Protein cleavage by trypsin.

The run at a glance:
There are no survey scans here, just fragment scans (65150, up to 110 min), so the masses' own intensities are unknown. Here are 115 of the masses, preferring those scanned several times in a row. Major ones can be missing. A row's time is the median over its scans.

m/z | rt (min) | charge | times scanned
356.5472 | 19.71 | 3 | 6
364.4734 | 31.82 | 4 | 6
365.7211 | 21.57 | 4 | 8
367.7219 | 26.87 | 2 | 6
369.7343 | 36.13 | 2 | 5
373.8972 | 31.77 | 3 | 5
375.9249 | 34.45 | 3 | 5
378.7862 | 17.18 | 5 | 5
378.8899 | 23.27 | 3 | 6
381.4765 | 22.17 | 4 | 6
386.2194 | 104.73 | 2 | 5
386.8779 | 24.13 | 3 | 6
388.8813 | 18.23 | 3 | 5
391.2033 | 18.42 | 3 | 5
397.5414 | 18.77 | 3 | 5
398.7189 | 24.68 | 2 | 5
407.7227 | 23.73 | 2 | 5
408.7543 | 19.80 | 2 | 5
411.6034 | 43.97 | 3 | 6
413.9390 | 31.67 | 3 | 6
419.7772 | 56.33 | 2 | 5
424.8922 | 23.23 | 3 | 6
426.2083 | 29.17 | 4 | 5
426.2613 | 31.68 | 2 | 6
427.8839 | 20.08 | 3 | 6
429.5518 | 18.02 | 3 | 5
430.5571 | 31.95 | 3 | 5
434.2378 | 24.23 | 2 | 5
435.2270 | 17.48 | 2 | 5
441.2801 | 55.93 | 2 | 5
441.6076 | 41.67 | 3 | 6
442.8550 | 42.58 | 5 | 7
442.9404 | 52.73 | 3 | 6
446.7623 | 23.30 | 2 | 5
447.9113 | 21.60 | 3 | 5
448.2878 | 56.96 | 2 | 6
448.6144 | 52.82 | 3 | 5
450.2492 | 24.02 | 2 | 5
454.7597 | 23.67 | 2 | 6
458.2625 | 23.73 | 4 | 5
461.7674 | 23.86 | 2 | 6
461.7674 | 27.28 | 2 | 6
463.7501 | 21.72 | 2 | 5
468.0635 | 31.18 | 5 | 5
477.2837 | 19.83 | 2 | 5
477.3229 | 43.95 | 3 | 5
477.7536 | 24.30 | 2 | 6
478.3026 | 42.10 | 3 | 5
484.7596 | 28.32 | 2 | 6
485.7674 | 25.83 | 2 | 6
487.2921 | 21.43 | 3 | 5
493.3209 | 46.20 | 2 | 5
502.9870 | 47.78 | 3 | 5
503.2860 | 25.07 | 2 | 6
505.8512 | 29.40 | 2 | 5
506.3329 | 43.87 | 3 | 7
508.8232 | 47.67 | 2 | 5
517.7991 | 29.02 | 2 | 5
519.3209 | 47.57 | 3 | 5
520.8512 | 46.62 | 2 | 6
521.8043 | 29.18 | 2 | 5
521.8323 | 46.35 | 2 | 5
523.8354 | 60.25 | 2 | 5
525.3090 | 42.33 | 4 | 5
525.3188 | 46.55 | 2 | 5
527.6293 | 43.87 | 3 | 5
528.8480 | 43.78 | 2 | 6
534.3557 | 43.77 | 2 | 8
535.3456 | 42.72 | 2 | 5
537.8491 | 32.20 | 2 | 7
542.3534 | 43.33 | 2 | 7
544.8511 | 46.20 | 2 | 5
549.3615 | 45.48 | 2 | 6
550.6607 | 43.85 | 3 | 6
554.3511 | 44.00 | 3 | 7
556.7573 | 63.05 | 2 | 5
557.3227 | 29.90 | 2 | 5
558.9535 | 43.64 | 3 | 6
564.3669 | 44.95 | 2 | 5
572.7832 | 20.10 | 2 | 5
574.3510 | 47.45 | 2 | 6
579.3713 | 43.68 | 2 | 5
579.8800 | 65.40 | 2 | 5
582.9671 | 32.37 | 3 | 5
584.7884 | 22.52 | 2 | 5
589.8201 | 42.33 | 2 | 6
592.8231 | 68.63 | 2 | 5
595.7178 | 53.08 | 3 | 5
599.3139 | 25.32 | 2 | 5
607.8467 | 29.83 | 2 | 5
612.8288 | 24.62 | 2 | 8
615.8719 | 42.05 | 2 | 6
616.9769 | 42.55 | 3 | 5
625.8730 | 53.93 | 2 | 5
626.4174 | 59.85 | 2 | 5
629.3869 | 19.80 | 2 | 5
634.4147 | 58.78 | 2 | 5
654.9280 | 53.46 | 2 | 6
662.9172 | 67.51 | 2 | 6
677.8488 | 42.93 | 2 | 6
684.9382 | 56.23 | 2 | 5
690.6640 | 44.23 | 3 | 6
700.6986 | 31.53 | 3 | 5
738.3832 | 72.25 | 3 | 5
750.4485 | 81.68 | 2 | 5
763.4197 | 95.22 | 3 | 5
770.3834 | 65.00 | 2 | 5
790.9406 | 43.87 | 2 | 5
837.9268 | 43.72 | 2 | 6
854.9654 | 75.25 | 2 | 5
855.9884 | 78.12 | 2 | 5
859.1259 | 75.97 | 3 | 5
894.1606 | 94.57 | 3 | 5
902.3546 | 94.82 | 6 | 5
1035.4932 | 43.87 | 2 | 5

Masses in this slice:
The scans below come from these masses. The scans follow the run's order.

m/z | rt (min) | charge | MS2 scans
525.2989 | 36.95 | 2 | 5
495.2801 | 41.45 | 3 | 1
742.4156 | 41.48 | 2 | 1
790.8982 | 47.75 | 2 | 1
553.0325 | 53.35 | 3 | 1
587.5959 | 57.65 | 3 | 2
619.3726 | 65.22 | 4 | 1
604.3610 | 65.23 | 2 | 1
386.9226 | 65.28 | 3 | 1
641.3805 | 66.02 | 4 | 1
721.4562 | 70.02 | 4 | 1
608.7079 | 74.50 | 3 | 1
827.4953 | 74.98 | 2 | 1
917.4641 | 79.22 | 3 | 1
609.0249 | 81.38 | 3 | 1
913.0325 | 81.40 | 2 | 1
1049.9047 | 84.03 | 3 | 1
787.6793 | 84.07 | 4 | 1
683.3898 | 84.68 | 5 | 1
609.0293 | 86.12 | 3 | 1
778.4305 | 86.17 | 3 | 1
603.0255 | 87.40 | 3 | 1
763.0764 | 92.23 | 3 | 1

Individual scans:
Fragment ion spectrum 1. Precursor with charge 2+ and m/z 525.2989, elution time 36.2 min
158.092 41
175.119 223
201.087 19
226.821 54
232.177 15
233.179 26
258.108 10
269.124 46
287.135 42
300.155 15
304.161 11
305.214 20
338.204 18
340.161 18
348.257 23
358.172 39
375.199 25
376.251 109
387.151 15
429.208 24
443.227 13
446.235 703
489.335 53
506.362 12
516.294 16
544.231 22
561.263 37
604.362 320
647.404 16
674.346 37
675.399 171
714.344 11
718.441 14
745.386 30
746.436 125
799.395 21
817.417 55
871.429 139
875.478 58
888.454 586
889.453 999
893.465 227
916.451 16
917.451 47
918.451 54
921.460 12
Possible peptides:
- [+304.2071]-AIDAAER - 99%
Peak labels: y1 175.119, y2 304.161, y3 375.199, y4 446.235, y5 561.263, y6 674.346, b1 376.251, b2 489.335, b3 604.362, b4 675.399, b5 746.436, b6 875.478, y1-17 158.092, y2-17 287.135, y3-17 358.172, y4-17 429.208, y5-17 544.231, a1 348.257, a4 647.404, a5 718.441, precursor-18^2+ 516.294, int. AE 201.087, int. DAA 258.108, int. IDA 300.155, int. DAAE 387.151, intact tag 305.214

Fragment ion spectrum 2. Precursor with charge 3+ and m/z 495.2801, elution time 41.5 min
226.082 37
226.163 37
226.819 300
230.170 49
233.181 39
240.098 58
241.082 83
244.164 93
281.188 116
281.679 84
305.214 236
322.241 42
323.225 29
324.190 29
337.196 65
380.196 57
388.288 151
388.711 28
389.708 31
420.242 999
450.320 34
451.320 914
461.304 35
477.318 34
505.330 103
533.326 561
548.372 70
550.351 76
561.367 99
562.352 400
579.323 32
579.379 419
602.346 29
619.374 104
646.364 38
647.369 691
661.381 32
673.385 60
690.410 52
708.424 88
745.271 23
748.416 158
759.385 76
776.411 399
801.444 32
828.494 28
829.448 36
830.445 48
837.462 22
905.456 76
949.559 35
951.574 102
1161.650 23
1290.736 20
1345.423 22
Possible peptides:
- [+304.2071]-DLNEEQK[+304.2071] - 99%
Peak labels: y1 451.320, y1^2+ 226.163, y2 579.379, y3 708.424, y4 837.462, b1 420.242, b2 533.326, b3 647.369, b4 776.411, b5 905.456, y2-18 561.367, y2-17 562.352, y2-17^2+ 281.679, y3-18 690.410, b4-17 759.385, a2 505.330, a3 619.374, a4 748.416, intact tag 305.214

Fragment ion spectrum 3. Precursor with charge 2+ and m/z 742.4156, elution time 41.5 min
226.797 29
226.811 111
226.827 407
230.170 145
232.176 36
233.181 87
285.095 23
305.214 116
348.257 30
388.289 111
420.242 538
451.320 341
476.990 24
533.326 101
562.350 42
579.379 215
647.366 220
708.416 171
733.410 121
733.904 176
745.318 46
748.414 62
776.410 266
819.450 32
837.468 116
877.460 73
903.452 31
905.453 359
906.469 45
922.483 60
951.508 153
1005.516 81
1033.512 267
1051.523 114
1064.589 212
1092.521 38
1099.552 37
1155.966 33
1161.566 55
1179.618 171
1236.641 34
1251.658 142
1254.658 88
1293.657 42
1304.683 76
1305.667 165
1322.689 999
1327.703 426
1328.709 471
Same neutral mass as scan 2, in a different charge state and at about the same time. Shared peaks include that scan's b2, b3, b4, b5, y1, y2, y3 and y4.
Possible peptides:
- [+304.2071]-DLNEEQK[+304.2071] - 99%
Peak labels: y1 451.320, y2 579.379, y3 708.416, y4 837.468, y5 951.508, y6 1064.589, b1 420.242, b2 533.326, b3 647.366, b4 776.410, b5 905.453, b6 1033.512, y2-17 562.350, y4-18 819.450, a4 748.414, a5 877.460, a6 1005.516, precursor-18^2+ 733.410, precursor-17^2+ 733.904, intact tag 305.214

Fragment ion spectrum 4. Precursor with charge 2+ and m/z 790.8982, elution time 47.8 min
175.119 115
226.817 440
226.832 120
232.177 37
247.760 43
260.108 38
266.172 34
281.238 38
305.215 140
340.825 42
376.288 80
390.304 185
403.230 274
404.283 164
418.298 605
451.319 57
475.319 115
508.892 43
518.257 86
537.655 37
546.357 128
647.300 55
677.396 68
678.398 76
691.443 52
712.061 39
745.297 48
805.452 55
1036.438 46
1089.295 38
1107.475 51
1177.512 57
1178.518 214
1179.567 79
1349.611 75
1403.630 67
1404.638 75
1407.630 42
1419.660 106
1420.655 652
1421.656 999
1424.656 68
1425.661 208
Possible peptides:
- [+304.2071]-VAAMQEEDVER - 99%
Peak labels: y1 175.119, y3 403.230, y4 518.257, y5 647.300, y10 1177.512, b1 404.283, b2 475.319, b3 546.357, b4 677.396, b5 805.452, a1 376.288, intact tag 305.215

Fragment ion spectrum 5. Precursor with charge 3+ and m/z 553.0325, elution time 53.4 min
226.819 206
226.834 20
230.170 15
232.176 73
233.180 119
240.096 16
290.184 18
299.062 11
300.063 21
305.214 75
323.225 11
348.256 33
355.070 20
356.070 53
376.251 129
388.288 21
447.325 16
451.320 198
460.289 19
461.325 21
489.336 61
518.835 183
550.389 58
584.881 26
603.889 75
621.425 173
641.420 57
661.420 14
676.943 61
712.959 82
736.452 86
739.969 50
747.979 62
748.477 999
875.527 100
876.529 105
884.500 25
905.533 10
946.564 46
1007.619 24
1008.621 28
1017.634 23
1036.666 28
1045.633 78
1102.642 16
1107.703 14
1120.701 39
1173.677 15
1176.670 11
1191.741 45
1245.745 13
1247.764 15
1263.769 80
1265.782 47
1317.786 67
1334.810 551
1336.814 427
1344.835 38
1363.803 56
Possible peptides:
- [+304.2071]-ALK[+304.2071]DAVK[+304.2071] - 99%
Peak labels: y1 451.320, y2 550.389, y3 621.425, y4 736.452, y5^2+ 584.881, y6^2+ 641.420, b1 376.251, b2 489.336, b3^2+ 461.325, b4 1036.666, b4^2+ 518.835, b5 1107.703, b6^2+ 603.889, a1 348.256, int. LK[+304.2071]D 661.420, intact tag 305.214

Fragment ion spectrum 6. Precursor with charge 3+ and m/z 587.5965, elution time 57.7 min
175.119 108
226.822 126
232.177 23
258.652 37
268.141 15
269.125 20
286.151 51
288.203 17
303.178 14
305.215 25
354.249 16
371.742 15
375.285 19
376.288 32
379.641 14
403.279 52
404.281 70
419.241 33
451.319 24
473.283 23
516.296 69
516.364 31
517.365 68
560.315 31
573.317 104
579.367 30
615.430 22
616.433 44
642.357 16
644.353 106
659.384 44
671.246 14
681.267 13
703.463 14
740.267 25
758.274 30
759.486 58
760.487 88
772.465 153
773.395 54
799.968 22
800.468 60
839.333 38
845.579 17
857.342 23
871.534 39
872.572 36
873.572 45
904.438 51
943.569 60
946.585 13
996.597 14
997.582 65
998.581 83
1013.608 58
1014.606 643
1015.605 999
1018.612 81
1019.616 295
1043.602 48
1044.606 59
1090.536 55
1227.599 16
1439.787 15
Possible peptides:
- TGDEMHSVMEAGPMLR - 99%
Peak labels: y1 175.119, y2 288.203, y3 419.241, y4 516.296, y4^2+ 258.652, y5 573.317, y6 644.353, y7 773.395, y8 904.438, y10 1090.536, y11 1227.599, b6 671.246, b7 758.274, b7^2+ 379.641, b8 857.342, b7-18 740.267, b8-18 839.333

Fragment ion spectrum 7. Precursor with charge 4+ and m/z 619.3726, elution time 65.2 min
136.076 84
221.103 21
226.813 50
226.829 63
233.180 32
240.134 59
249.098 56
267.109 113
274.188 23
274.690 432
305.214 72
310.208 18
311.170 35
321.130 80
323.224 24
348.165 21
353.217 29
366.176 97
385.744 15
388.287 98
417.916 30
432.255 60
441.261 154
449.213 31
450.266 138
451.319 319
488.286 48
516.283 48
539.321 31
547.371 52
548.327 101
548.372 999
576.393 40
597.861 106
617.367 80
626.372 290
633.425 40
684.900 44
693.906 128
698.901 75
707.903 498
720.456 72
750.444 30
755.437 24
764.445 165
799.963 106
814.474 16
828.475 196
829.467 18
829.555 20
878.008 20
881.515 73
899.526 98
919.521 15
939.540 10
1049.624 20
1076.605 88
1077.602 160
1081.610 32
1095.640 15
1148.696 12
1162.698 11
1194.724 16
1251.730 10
Possible peptides:
- EHVTK[+304.2071]PVVGYIAGVTAPK[+304.2071] - 99%
Peak labels: y1 451.319, y2 548.372, y2^2+ 274.690, y3^2+ 310.208, y4 720.456, b2 267.109, b3 366.176, b5 899.526, b5^2+ 450.266, b7 1095.640, b7^2+ 548.327, b8 1194.724, b8^2+ 597.861, b9 1251.730, b9^2+ 626.372, b9^3+ 417.916, b10^2+ 707.903, b11^2+ 764.445, b12^2+ 799.963, b13^2+ 828.475, b14^2+ 878.008, b2-18 249.098, b3-18 348.165, b4-18 449.213, b5-18 881.515, b5-18^2+ 441.261, b7-18^2+ 539.321, b9-18^2+ 617.367, b10-18^2+ 698.901, b11-18^2+ 755.437, b15-18^2+ 919.521, int. PVVG 353.217, int. PVVGY 516.283, int. VTK[+304.2071] 633.425, Y immonium 136.076, intact tag 305.214

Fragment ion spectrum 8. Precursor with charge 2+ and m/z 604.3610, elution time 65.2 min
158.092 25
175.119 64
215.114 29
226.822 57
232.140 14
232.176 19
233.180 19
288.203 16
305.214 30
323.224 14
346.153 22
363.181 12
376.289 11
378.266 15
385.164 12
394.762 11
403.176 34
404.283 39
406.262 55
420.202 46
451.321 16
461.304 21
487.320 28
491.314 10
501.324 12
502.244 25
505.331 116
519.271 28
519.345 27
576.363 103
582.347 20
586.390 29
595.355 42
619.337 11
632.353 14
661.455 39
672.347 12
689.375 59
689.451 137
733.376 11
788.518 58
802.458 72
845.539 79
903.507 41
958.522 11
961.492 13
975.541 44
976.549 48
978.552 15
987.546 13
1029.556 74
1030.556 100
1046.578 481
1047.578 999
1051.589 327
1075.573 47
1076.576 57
Possible peptides:
- [+304.2071]-TLGIVGMGR - 99%
Peak labels: y1 175.119, y2 232.140, y3 363.181, y4 420.202, y5 519.271, y6 632.353, y7 689.375, y8 802.458, b1 406.262, b2 519.345, b3 576.363, b4 689.451, b5 788.518, b6 845.539, y1-17 158.092, y2-17 215.114, y3-17 346.153, y4-17 403.176, y5-17 502.244, y7-17 672.347, a1 378.266, a4 661.455, precursor-18^2+ 595.355, intact tag 305.214

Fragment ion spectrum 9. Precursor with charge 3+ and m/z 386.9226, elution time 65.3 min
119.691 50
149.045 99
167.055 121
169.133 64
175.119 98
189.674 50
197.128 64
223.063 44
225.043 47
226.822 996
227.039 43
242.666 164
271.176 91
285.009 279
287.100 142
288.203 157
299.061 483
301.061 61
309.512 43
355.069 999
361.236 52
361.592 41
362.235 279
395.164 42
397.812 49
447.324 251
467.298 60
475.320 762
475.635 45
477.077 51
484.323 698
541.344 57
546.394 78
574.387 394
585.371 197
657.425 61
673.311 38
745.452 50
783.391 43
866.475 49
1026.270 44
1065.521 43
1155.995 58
Possible peptides:
- [+304.2071]-GLVTPVLR - 99%
Peak labels: y1 175.119, y2 288.203, y4 484.323, y4^2+ 242.666, y5 585.371, b1 362.235, b2 475.320, b3 574.387, y2-17 271.176, y4-17 467.298, b4-18 657.425, a2 447.324, a3 546.394, int. PV-28 169.133, int. PV 197.128

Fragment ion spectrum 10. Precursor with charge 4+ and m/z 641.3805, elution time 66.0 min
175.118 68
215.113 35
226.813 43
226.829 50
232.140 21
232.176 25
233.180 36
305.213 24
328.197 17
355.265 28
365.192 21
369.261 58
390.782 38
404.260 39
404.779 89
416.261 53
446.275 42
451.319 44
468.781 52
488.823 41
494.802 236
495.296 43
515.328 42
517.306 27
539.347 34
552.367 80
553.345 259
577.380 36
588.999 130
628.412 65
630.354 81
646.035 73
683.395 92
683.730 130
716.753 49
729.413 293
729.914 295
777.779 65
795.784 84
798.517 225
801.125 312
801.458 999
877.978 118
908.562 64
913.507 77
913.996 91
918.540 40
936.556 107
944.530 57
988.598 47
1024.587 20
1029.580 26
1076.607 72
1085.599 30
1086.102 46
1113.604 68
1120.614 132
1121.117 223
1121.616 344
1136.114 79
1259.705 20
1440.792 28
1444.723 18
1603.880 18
Possible peptides:
- [+304.2071]-K[+304.2071]APAEPQRYDAVLVAIGR - 99%
Peak labels: y1 175.118, y2 232.140, y4 416.261, y5 515.328, y6 628.412, y8 798.517, y10 1076.607, y13^2+ 729.413, y16^2+ 877.978, b1^2+ 369.261, b2^2+ 404.779, b4^2+ 488.823, b5^2+ 553.345, b10^3+ 588.999, b13^2+ 1024.587, b13^3+ 683.395, y2-17 215.113, y3-17 328.197, y13-17 1440.792, intact tag 305.213, b13^3+ M+1 683.730, y13^2+ M+1 729.914

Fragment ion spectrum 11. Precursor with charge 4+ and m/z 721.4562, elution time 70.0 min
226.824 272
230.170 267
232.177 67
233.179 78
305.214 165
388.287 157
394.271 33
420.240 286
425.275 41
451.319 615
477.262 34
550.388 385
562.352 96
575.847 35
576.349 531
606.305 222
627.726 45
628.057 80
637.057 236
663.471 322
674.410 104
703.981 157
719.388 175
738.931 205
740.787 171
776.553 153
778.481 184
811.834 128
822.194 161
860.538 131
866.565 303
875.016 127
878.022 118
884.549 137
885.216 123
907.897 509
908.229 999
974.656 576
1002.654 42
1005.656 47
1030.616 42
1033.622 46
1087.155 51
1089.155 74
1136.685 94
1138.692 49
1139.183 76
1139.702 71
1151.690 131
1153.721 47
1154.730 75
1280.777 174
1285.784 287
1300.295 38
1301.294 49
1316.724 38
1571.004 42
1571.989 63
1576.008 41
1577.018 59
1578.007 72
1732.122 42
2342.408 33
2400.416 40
Possible peptides:
- [+304.2071]-DGEIK[+304.2071]PVEK[+304.2071]PTLLVK[+304.2071] - 99%
Peak labels: y1 451.319, y2 550.388, y3 663.471, y4 776.553, y6 974.656, y7^2+ 703.981, y10 1732.122, y10^2+ 866.565, b1 420.240, b2 477.262, b3 606.305, b4 719.388, b5 1151.690, b5^2+ 576.349, b7^2+ 674.410, b8^2+ 738.931, b9^3+ 637.057, b12^3+ 740.787, b13^3+ 778.481, int. PTLL 425.275, int. EK[+304.2071] 562.352, intact tag 305.214

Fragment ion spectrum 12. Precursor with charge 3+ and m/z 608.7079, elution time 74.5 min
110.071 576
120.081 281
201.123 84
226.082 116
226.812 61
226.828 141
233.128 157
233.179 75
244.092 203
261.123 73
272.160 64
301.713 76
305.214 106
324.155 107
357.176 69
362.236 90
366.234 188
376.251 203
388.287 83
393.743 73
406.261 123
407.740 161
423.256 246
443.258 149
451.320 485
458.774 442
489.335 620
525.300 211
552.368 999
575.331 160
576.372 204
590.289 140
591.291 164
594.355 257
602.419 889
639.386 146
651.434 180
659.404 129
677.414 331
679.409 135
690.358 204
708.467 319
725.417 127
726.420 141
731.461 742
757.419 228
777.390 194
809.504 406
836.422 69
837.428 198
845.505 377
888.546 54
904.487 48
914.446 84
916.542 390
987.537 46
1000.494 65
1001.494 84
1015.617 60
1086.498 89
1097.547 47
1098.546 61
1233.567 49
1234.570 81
Possible peptides:
- [+304.2071]-ALIQ[+0.9840]NAVTGVTK[+304.2071] - 99%
Peak labels: y1 451.320, y2 552.368, y3 651.434, y5 809.504, b1 376.251, b2 489.335, b3 602.419, b4 731.461, b5 845.505, b6 916.542, b7 1015.617, a6 888.546, int. VT 201.123, int. Q[+0.9840]N 244.092, int. AVT 272.160, int. IQ[+0.9840]N 357.176, intact tag 305.214

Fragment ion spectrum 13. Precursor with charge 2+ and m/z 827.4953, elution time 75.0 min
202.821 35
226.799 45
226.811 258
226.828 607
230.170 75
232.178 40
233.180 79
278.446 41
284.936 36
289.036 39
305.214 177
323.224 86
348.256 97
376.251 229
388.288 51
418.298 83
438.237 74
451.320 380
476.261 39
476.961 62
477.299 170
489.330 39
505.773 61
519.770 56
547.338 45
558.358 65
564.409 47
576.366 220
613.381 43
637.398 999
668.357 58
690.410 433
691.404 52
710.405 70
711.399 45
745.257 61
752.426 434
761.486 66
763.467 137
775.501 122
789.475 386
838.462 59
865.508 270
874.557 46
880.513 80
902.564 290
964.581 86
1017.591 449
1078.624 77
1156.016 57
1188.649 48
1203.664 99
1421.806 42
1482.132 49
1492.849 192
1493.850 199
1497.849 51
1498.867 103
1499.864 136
Possible peptides:
- [+304.2071]-ATVNVLN[+0.9840]WK[+304.2071] - 99%
Peak labels: y1 451.320, y2 637.398, y3 752.426, y4 865.508, y5 964.581, y6 1078.624, b1 376.251, b2 477.299, b3 576.366, b4 690.410, b5 789.475, b6 902.564, b7 1017.591, b8 1203.664, b3-18 558.358, a1 348.256, a5 761.486, intact tag 305.214

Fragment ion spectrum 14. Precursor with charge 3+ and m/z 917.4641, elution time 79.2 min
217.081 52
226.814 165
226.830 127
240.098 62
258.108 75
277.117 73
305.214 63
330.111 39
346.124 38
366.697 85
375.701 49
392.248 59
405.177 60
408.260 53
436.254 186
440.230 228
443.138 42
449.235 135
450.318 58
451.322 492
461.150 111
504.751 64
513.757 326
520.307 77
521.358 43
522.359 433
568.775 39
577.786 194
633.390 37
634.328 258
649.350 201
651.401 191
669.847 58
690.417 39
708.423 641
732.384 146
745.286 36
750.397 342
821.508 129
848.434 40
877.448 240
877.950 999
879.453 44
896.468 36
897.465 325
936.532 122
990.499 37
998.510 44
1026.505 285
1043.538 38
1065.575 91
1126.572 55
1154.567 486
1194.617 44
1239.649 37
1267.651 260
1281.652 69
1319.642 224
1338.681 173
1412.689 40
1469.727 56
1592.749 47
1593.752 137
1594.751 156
Possible peptides:
- [+304.2071]-SQETFEQIAMSEEDLGEAK[+304.2071] - 99%
Peak labels: y1 451.322, y2 522.359, y3 651.401, y4 708.423, y5 821.508, y6 936.532, y7 1065.575, y8 1194.617, y9 1281.652, y10 1412.689, b1 392.248, b2 520.307, b3 649.350, b4 750.397, b5 897.465, b6 1026.505, b7 1154.567, b8 1267.651, b9 1338.681, b10 1469.727, y3-18 633.390, y4-18 690.417, b4-18 732.384, b5-18 879.453, a6 998.510, a7 1126.572, a8 1239.649, int. SE 217.081, int. QE-18 240.098, int. QE 258.108, int. FE 277.117, int. SEE 346.124, int. FEQ 405.177, int. SEED 461.150, intact tag 305.214

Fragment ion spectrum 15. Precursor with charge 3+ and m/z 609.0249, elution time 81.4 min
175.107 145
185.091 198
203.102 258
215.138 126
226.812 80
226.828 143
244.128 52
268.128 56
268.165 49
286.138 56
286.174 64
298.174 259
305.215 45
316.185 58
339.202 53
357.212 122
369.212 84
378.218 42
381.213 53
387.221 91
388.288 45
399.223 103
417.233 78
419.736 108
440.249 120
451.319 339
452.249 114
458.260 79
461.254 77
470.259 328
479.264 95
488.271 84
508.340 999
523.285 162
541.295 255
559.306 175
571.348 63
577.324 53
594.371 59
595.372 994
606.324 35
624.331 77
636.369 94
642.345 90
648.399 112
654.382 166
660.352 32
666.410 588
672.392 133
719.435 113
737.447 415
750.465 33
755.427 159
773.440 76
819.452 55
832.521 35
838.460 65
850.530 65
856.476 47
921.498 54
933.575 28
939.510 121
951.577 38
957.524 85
Possible peptides:
- TTLTAAITTTLAASGK[+304.2071] - 99%
Peak labels: y1 451.319, y2 508.340, y3 595.372, y4 666.410, y5 737.447, y6 850.530, y7 951.577, b2 203.102, b3 316.185, b4 417.233, b5 488.271, b6 559.306, b7 672.392, b8 773.440, y4-18 648.399, y5-18 719.435, y6-18 832.521, y7-18 933.575, b2-18 185.091, b3-18 298.174, b4-18 399.223, b5-18 470.259, b6-18 541.295, b7-18 654.382, b8-18 755.427, b9-18 856.476, b10-18 957.524, a2 175.107, int. TL 215.138, int. TAA 244.128, int. LTA-18 268.165, int. LTA 286.174, int. LTAA 357.212, int. TLTA 387.221, intact tag 305.215

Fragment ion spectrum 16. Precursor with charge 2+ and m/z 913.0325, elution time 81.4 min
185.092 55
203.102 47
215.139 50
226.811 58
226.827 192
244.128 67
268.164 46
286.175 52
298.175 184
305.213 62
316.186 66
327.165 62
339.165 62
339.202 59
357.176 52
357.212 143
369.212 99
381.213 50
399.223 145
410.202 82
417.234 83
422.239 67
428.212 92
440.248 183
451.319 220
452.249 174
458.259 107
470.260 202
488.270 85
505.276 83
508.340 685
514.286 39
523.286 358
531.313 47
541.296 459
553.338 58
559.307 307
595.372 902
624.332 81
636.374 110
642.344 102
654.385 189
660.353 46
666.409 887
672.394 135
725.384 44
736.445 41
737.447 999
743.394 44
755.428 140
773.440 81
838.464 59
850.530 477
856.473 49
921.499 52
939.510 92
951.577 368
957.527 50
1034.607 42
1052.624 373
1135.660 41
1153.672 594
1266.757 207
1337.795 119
The same neutral mass as scan 15, at another charge and at about the same time. Recurring here: scan 15's b8, y1, y2, y3, y4, y5, y6 and y7.
Possible peptides:
- TTLTAAITTTLAASGK[+304.2071] - 99%
Peak labels: y1 451.319, y2 508.340, y3 595.372, y4 666.409, y5 737.447, y6 850.530, y7 951.577, y8 1052.624, y9 1153.672, y10 1266.757, y11 1337.795, b2 203.102, b3 316.186, b4 417.234, b5 488.270, b6 559.307, b7 672.394, b8 773.440, y8-18 1034.607, y9-18 1135.660, b2-18 185.092, b3-18 298.175, b4-18 399.223, b5-18 470.260, b6-18 541.296, b7-18 654.385, b8-18 755.428, b9-18 856.473, b10-18 957.527, a6 531.313, int. TL 215.139, int. TAA 244.128, int. LTA-18 268.164, int. LTA 286.175, int. LTAA 357.212, intact tag 305.213

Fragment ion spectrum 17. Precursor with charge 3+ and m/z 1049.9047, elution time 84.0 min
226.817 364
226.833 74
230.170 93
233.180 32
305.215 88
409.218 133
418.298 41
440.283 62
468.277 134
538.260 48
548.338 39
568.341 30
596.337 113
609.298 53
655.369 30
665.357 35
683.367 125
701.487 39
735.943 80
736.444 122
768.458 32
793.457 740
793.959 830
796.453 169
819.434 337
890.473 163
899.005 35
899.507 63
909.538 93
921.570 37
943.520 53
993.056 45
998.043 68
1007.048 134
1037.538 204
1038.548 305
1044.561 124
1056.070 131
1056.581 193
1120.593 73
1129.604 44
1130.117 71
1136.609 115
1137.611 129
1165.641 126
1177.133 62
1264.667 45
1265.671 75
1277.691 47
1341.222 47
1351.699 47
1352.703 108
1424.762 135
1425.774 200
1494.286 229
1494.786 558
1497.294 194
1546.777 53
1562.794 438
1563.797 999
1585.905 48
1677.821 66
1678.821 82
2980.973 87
Possible peptides:
- [+304.2071]-YQSLLEK[+304.2071]DPNSQVFAPLAEAYR - 99%
Peak labels: y3 409.218, y4 538.260, y5 609.298, y7 819.434, y8 890.473, y9 1037.538, y10 1136.609, y11 1264.667, y12 1351.699, y14 1562.794, y15 1677.821, b1 468.277, b2 596.337, b3 683.367, b4 796.453, b5 909.538, b7^2+ 735.943, b8 1585.905, b8^2+ 793.457, b10^2+ 899.005, b3-18 665.357, b12-17^2+ 998.043, a1 440.283, a2 568.341, a3 655.369, a4 768.458, intact tag 305.215, b7^2+ M+1 736.444, b8^2+ M+1 793.959, b10^2+ M+1 899.507, y10 M+1 1137.611, y15 M+1 1678.821

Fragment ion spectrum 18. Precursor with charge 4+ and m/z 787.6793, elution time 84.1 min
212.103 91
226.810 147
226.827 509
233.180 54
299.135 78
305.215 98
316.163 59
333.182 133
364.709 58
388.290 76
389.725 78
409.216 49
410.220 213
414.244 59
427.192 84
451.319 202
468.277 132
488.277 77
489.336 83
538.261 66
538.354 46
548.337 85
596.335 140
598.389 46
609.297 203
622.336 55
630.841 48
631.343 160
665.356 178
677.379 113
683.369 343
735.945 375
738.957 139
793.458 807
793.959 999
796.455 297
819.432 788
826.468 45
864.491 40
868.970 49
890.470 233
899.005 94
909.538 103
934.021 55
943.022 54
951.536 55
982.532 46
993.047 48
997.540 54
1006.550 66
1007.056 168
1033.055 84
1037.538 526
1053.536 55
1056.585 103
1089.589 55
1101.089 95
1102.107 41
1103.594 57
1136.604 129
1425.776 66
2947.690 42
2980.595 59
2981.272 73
The same neutral mass as scan 17, at another charge and at about the same time. The peaks in common include that scan's b10^2+, y3, y4, y5, y7, y8, y9 and y10.
Possible peptides:
- [+304.2071]-YQSLLEK[+304.2071]DPNSQVFAPLAEAYR - 99%
Peak labels: y3 409.216, y4 538.261, y5 609.297, y7 819.432, y7^2+ 410.220, y8 890.470, y9 1037.538, y10 1136.604, b1 468.277, b2 596.335, b3 683.369, b4 796.455, b5 909.538, b7^2+ 735.945, b8^2+ 793.458, b10^2+ 899.005, b12^2+ 1006.550, b3-18 665.356, b12-18^2+ 997.540, int. PN 212.103, int. PNS 299.135, int. FAP 316.163, int. PNSQ 427.192, int. K[+304.2071]D 548.337, int. EK[+304.2071]D 677.379, intact tag 305.215, b8^2+ M+1 793.959

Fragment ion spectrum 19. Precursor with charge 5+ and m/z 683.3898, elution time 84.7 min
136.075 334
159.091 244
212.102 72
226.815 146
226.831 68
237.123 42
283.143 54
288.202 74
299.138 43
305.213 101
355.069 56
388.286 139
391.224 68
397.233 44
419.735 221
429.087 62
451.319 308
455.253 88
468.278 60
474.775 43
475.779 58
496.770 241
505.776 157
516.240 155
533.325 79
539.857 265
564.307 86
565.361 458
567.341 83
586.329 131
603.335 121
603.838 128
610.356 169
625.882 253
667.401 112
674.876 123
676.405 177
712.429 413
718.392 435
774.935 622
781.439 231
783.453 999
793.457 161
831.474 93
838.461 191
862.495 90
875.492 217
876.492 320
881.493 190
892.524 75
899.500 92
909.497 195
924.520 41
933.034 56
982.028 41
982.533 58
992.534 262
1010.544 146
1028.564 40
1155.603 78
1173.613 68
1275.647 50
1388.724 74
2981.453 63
Possible peptides:
- [+304.2071]-LDLK[+304.2071]GDTVDWILSESNK[+304.2071]PTVNR - 99%
Peak labels: y5 586.329, y8^2+ 610.356, y9^2+ 674.876, y10^2+ 718.392, y11^2+ 774.935, y12^2+ 831.474, y13^2+ 924.520, y14^2+ 982.028, b2 533.325, b4^2+ 539.857, b6^2+ 625.882, b7^2+ 676.405, b9^2+ 783.453, b10^2+ 876.492, b11^2+ 933.034, b7-18^2+ 667.401, W immonium 159.091, intact tag 305.213, y14^2+ M+1 982.533
Probable second peptide in the scan: [+304.2071]-YVDVGATYYFNK[+304.2071] [z=3] - y1 451.319, y2 565.361, b2 567.341, y3 712.429, b4 781.439, b5 838.461, y4 875.492, b6 909.497, b7 1010.544, b8 1173.613

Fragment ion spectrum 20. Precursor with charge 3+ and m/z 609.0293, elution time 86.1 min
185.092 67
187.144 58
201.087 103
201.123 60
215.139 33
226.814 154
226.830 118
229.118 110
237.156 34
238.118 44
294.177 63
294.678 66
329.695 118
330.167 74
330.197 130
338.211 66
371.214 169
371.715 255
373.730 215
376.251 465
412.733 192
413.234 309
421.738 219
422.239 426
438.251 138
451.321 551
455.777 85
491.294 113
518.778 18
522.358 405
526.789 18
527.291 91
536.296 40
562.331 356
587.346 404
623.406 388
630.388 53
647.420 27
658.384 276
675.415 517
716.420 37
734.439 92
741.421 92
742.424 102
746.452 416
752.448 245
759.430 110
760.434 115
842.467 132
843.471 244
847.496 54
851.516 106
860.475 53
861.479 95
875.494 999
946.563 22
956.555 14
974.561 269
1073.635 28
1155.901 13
Possible peptides:
- [+304.2071]-WALAEVVETAK[+304.2071] - 99%
Peak labels: y1 451.321, y2 522.358, y3 623.406, y4 752.448, y5 851.516, b1 491.294, b2 562.331, b3 675.415, b4 746.452, b5 875.494, b6 974.561, b7 1073.635, y4-18 734.439, b6-18 956.555, a3 647.420, a5 847.496, a6 946.563, int. AE 201.087, int. EV-28 201.123, int. EV 229.118, int. VET 330.167

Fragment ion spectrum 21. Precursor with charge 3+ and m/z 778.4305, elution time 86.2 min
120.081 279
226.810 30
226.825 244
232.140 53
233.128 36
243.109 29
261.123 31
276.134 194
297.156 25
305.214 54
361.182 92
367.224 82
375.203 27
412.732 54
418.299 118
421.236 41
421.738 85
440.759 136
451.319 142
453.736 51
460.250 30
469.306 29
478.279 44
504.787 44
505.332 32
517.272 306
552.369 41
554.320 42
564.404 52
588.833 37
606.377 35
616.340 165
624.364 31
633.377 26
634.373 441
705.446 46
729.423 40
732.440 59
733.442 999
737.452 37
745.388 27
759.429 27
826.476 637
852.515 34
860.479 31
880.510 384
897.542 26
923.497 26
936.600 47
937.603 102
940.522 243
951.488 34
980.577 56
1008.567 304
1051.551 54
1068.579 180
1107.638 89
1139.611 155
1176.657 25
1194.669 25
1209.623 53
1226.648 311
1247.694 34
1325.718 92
Possible peptides:
- [+304.2071]-LSEVFQVSAQNPLVGVEGR - 99%
Peak labels: y2 232.140, y3 361.182, y4 460.250, y5 517.272, y6 616.340, y7 729.423, y8 826.476, y9 940.522, y10 1068.579, y11 1139.611, y12 1226.648, y13 1325.718, b1 418.299, b2 505.332, b3 634.373, b4 733.442, b5 880.510, b6 1008.567, b7 1107.638, b8 1194.669, y9-17 923.497, y10-17 1051.551, y12-17 1209.623, b8-18 1176.657, b9-18 1247.694, a3 606.377, a4 705.446, a5 852.515, a6 980.577, int. QN 243.109, int. FQ 276.134, int. VFQ 375.203, F immonium 120.081, intact tag 305.214

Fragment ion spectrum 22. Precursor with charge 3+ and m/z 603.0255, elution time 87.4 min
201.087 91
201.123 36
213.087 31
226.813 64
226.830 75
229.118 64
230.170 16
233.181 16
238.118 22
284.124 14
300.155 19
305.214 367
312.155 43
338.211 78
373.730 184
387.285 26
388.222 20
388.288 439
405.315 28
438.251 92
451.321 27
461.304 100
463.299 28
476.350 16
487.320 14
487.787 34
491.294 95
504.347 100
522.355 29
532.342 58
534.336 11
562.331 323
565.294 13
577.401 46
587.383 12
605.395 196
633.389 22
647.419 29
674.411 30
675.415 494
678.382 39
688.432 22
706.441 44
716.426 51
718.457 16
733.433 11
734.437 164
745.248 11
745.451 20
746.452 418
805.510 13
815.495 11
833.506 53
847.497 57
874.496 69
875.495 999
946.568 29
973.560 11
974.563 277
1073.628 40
Relative to scan 20, the neutral mass is about 18.01 Da lighter. Shared peaks include scan 20's b2, b3, b4, b5, b6, b7, y1 and y2. Moved by the same mass: scan 20's y3 to 605.395, y4 to 734.437, y5 to 833.506.
Possible peptides:
- [+304.2071]-WALAEVVET[-18.0106]AK[+304.2071] - 80%
Peak labels: y1 451.321, y2 522.355, y3 605.395, y4 734.437, y5 833.506, b1 491.294, b2 562.331, b3 675.415, b4 746.452, b5 875.495, b6 974.563, b7 1073.628, y2-18 504.347, y3-18 587.383, y4-18 716.426, y5-18 815.495, a1 463.299, a2 534.336, a3 647.419, a4 718.457, a5 847.497, a6 946.568, int. AE 201.087, int. EV-28 201.123, int. ET[-18.0106] 213.087, int. EV 229.118, int. ET[-18.0106]A 284.124, int. AEV 300.155, int. VET[-18.0106] 312.155, intact tag 305.214

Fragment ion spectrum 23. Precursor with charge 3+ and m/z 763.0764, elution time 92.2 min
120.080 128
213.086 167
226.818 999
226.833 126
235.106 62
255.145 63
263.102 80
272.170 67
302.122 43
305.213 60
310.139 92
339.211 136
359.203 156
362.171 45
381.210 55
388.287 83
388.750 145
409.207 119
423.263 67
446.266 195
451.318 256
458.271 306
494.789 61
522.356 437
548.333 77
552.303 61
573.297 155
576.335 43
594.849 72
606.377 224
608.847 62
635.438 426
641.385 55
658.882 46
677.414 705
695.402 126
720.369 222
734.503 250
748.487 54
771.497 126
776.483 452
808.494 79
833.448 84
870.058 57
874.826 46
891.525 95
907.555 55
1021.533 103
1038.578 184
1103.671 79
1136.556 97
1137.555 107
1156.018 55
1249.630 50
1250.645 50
Possible peptides:
- [+304.2071]-TSLAVFDLDSTLFDVSPR - 99%
Peak labels: y2 272.170, y3 359.203, y4 458.271, y5 573.297, y6 720.369, y7 833.448, y9 1021.533, y10 1136.556, y11 1249.630, b3 606.377, b4 677.414, b5 776.483, b7 1038.578, y2-17 255.145, a5 748.487, int. VFD 362.171, F immonium 120.080, intact tag 305.213, y10 M+1 1137.555

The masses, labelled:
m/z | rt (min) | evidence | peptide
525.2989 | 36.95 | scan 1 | [+304.2071]-AIDAAER
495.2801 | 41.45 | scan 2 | [+304.2071]-DLNEEQK[+304.2071]
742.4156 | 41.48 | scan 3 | [+304.2071]-DLNEEQK[+304.2071]
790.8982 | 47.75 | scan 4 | [+304.2071]-VAAMQEEDVER
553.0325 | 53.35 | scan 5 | [+304.2071]-ALK[+304.2071]DAVK[+304.2071]
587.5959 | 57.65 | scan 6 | TGDEMHSVMEAGPMLR
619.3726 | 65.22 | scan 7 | EHVTK[+304.2071]PVVGYIAGVTAPK[+304.2071]
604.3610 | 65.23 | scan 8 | [+304.2071]-TLGIVGMGR
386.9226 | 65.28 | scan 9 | [+304.2071]-GLVTPVLR
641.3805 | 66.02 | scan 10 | [+304.2071]-K[+304.2071]APAEPQRYDAVLVAIGR
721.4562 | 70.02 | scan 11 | [+304.2071]-DGEIK[+304.2071]PVEK[+304.2071]PTLLVK[+304.2071]
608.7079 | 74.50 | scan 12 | [+304.2071]-ALIQ[+0.9840]NAVTGVTK[+304.2071]
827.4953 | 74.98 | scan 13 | [+304.2071]-ATVNVLN[+0.9840]WK[+304.2071]
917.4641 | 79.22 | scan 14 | [+304.2071]-SQETFEQIAMSEEDLGEAK[+304.2071]
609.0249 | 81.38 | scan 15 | TTLTAAITTTLAASGK[+304.2071]
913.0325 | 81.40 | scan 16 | TTLTAAITTTLAASGK[+304.2071]
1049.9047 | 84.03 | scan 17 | [+304.2071]-YQSLLEK[+304.2071]DPNSQVFAPLAEAYR
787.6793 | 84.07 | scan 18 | [+304.2071]-YQSLLEK[+304.2071]DPNSQVFAPLAEAYR
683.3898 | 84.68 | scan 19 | [+304.2071]-LDLK[+304.2071]GDTVDWILSESNK[+304.2071]PTVNR
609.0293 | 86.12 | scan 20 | [+304.2071]-WALAEVVETAK[+304.2071]
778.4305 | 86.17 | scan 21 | [+304.2071]-LSEVFQVSAQNPLVGVEGR
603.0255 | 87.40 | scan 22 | [+304.2071]-WALAEVVET[-18.0106]AK[+304.2071] (uncertain)
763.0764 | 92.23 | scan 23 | [+304.2071]-TSLAVFDLDSTLFDVSPR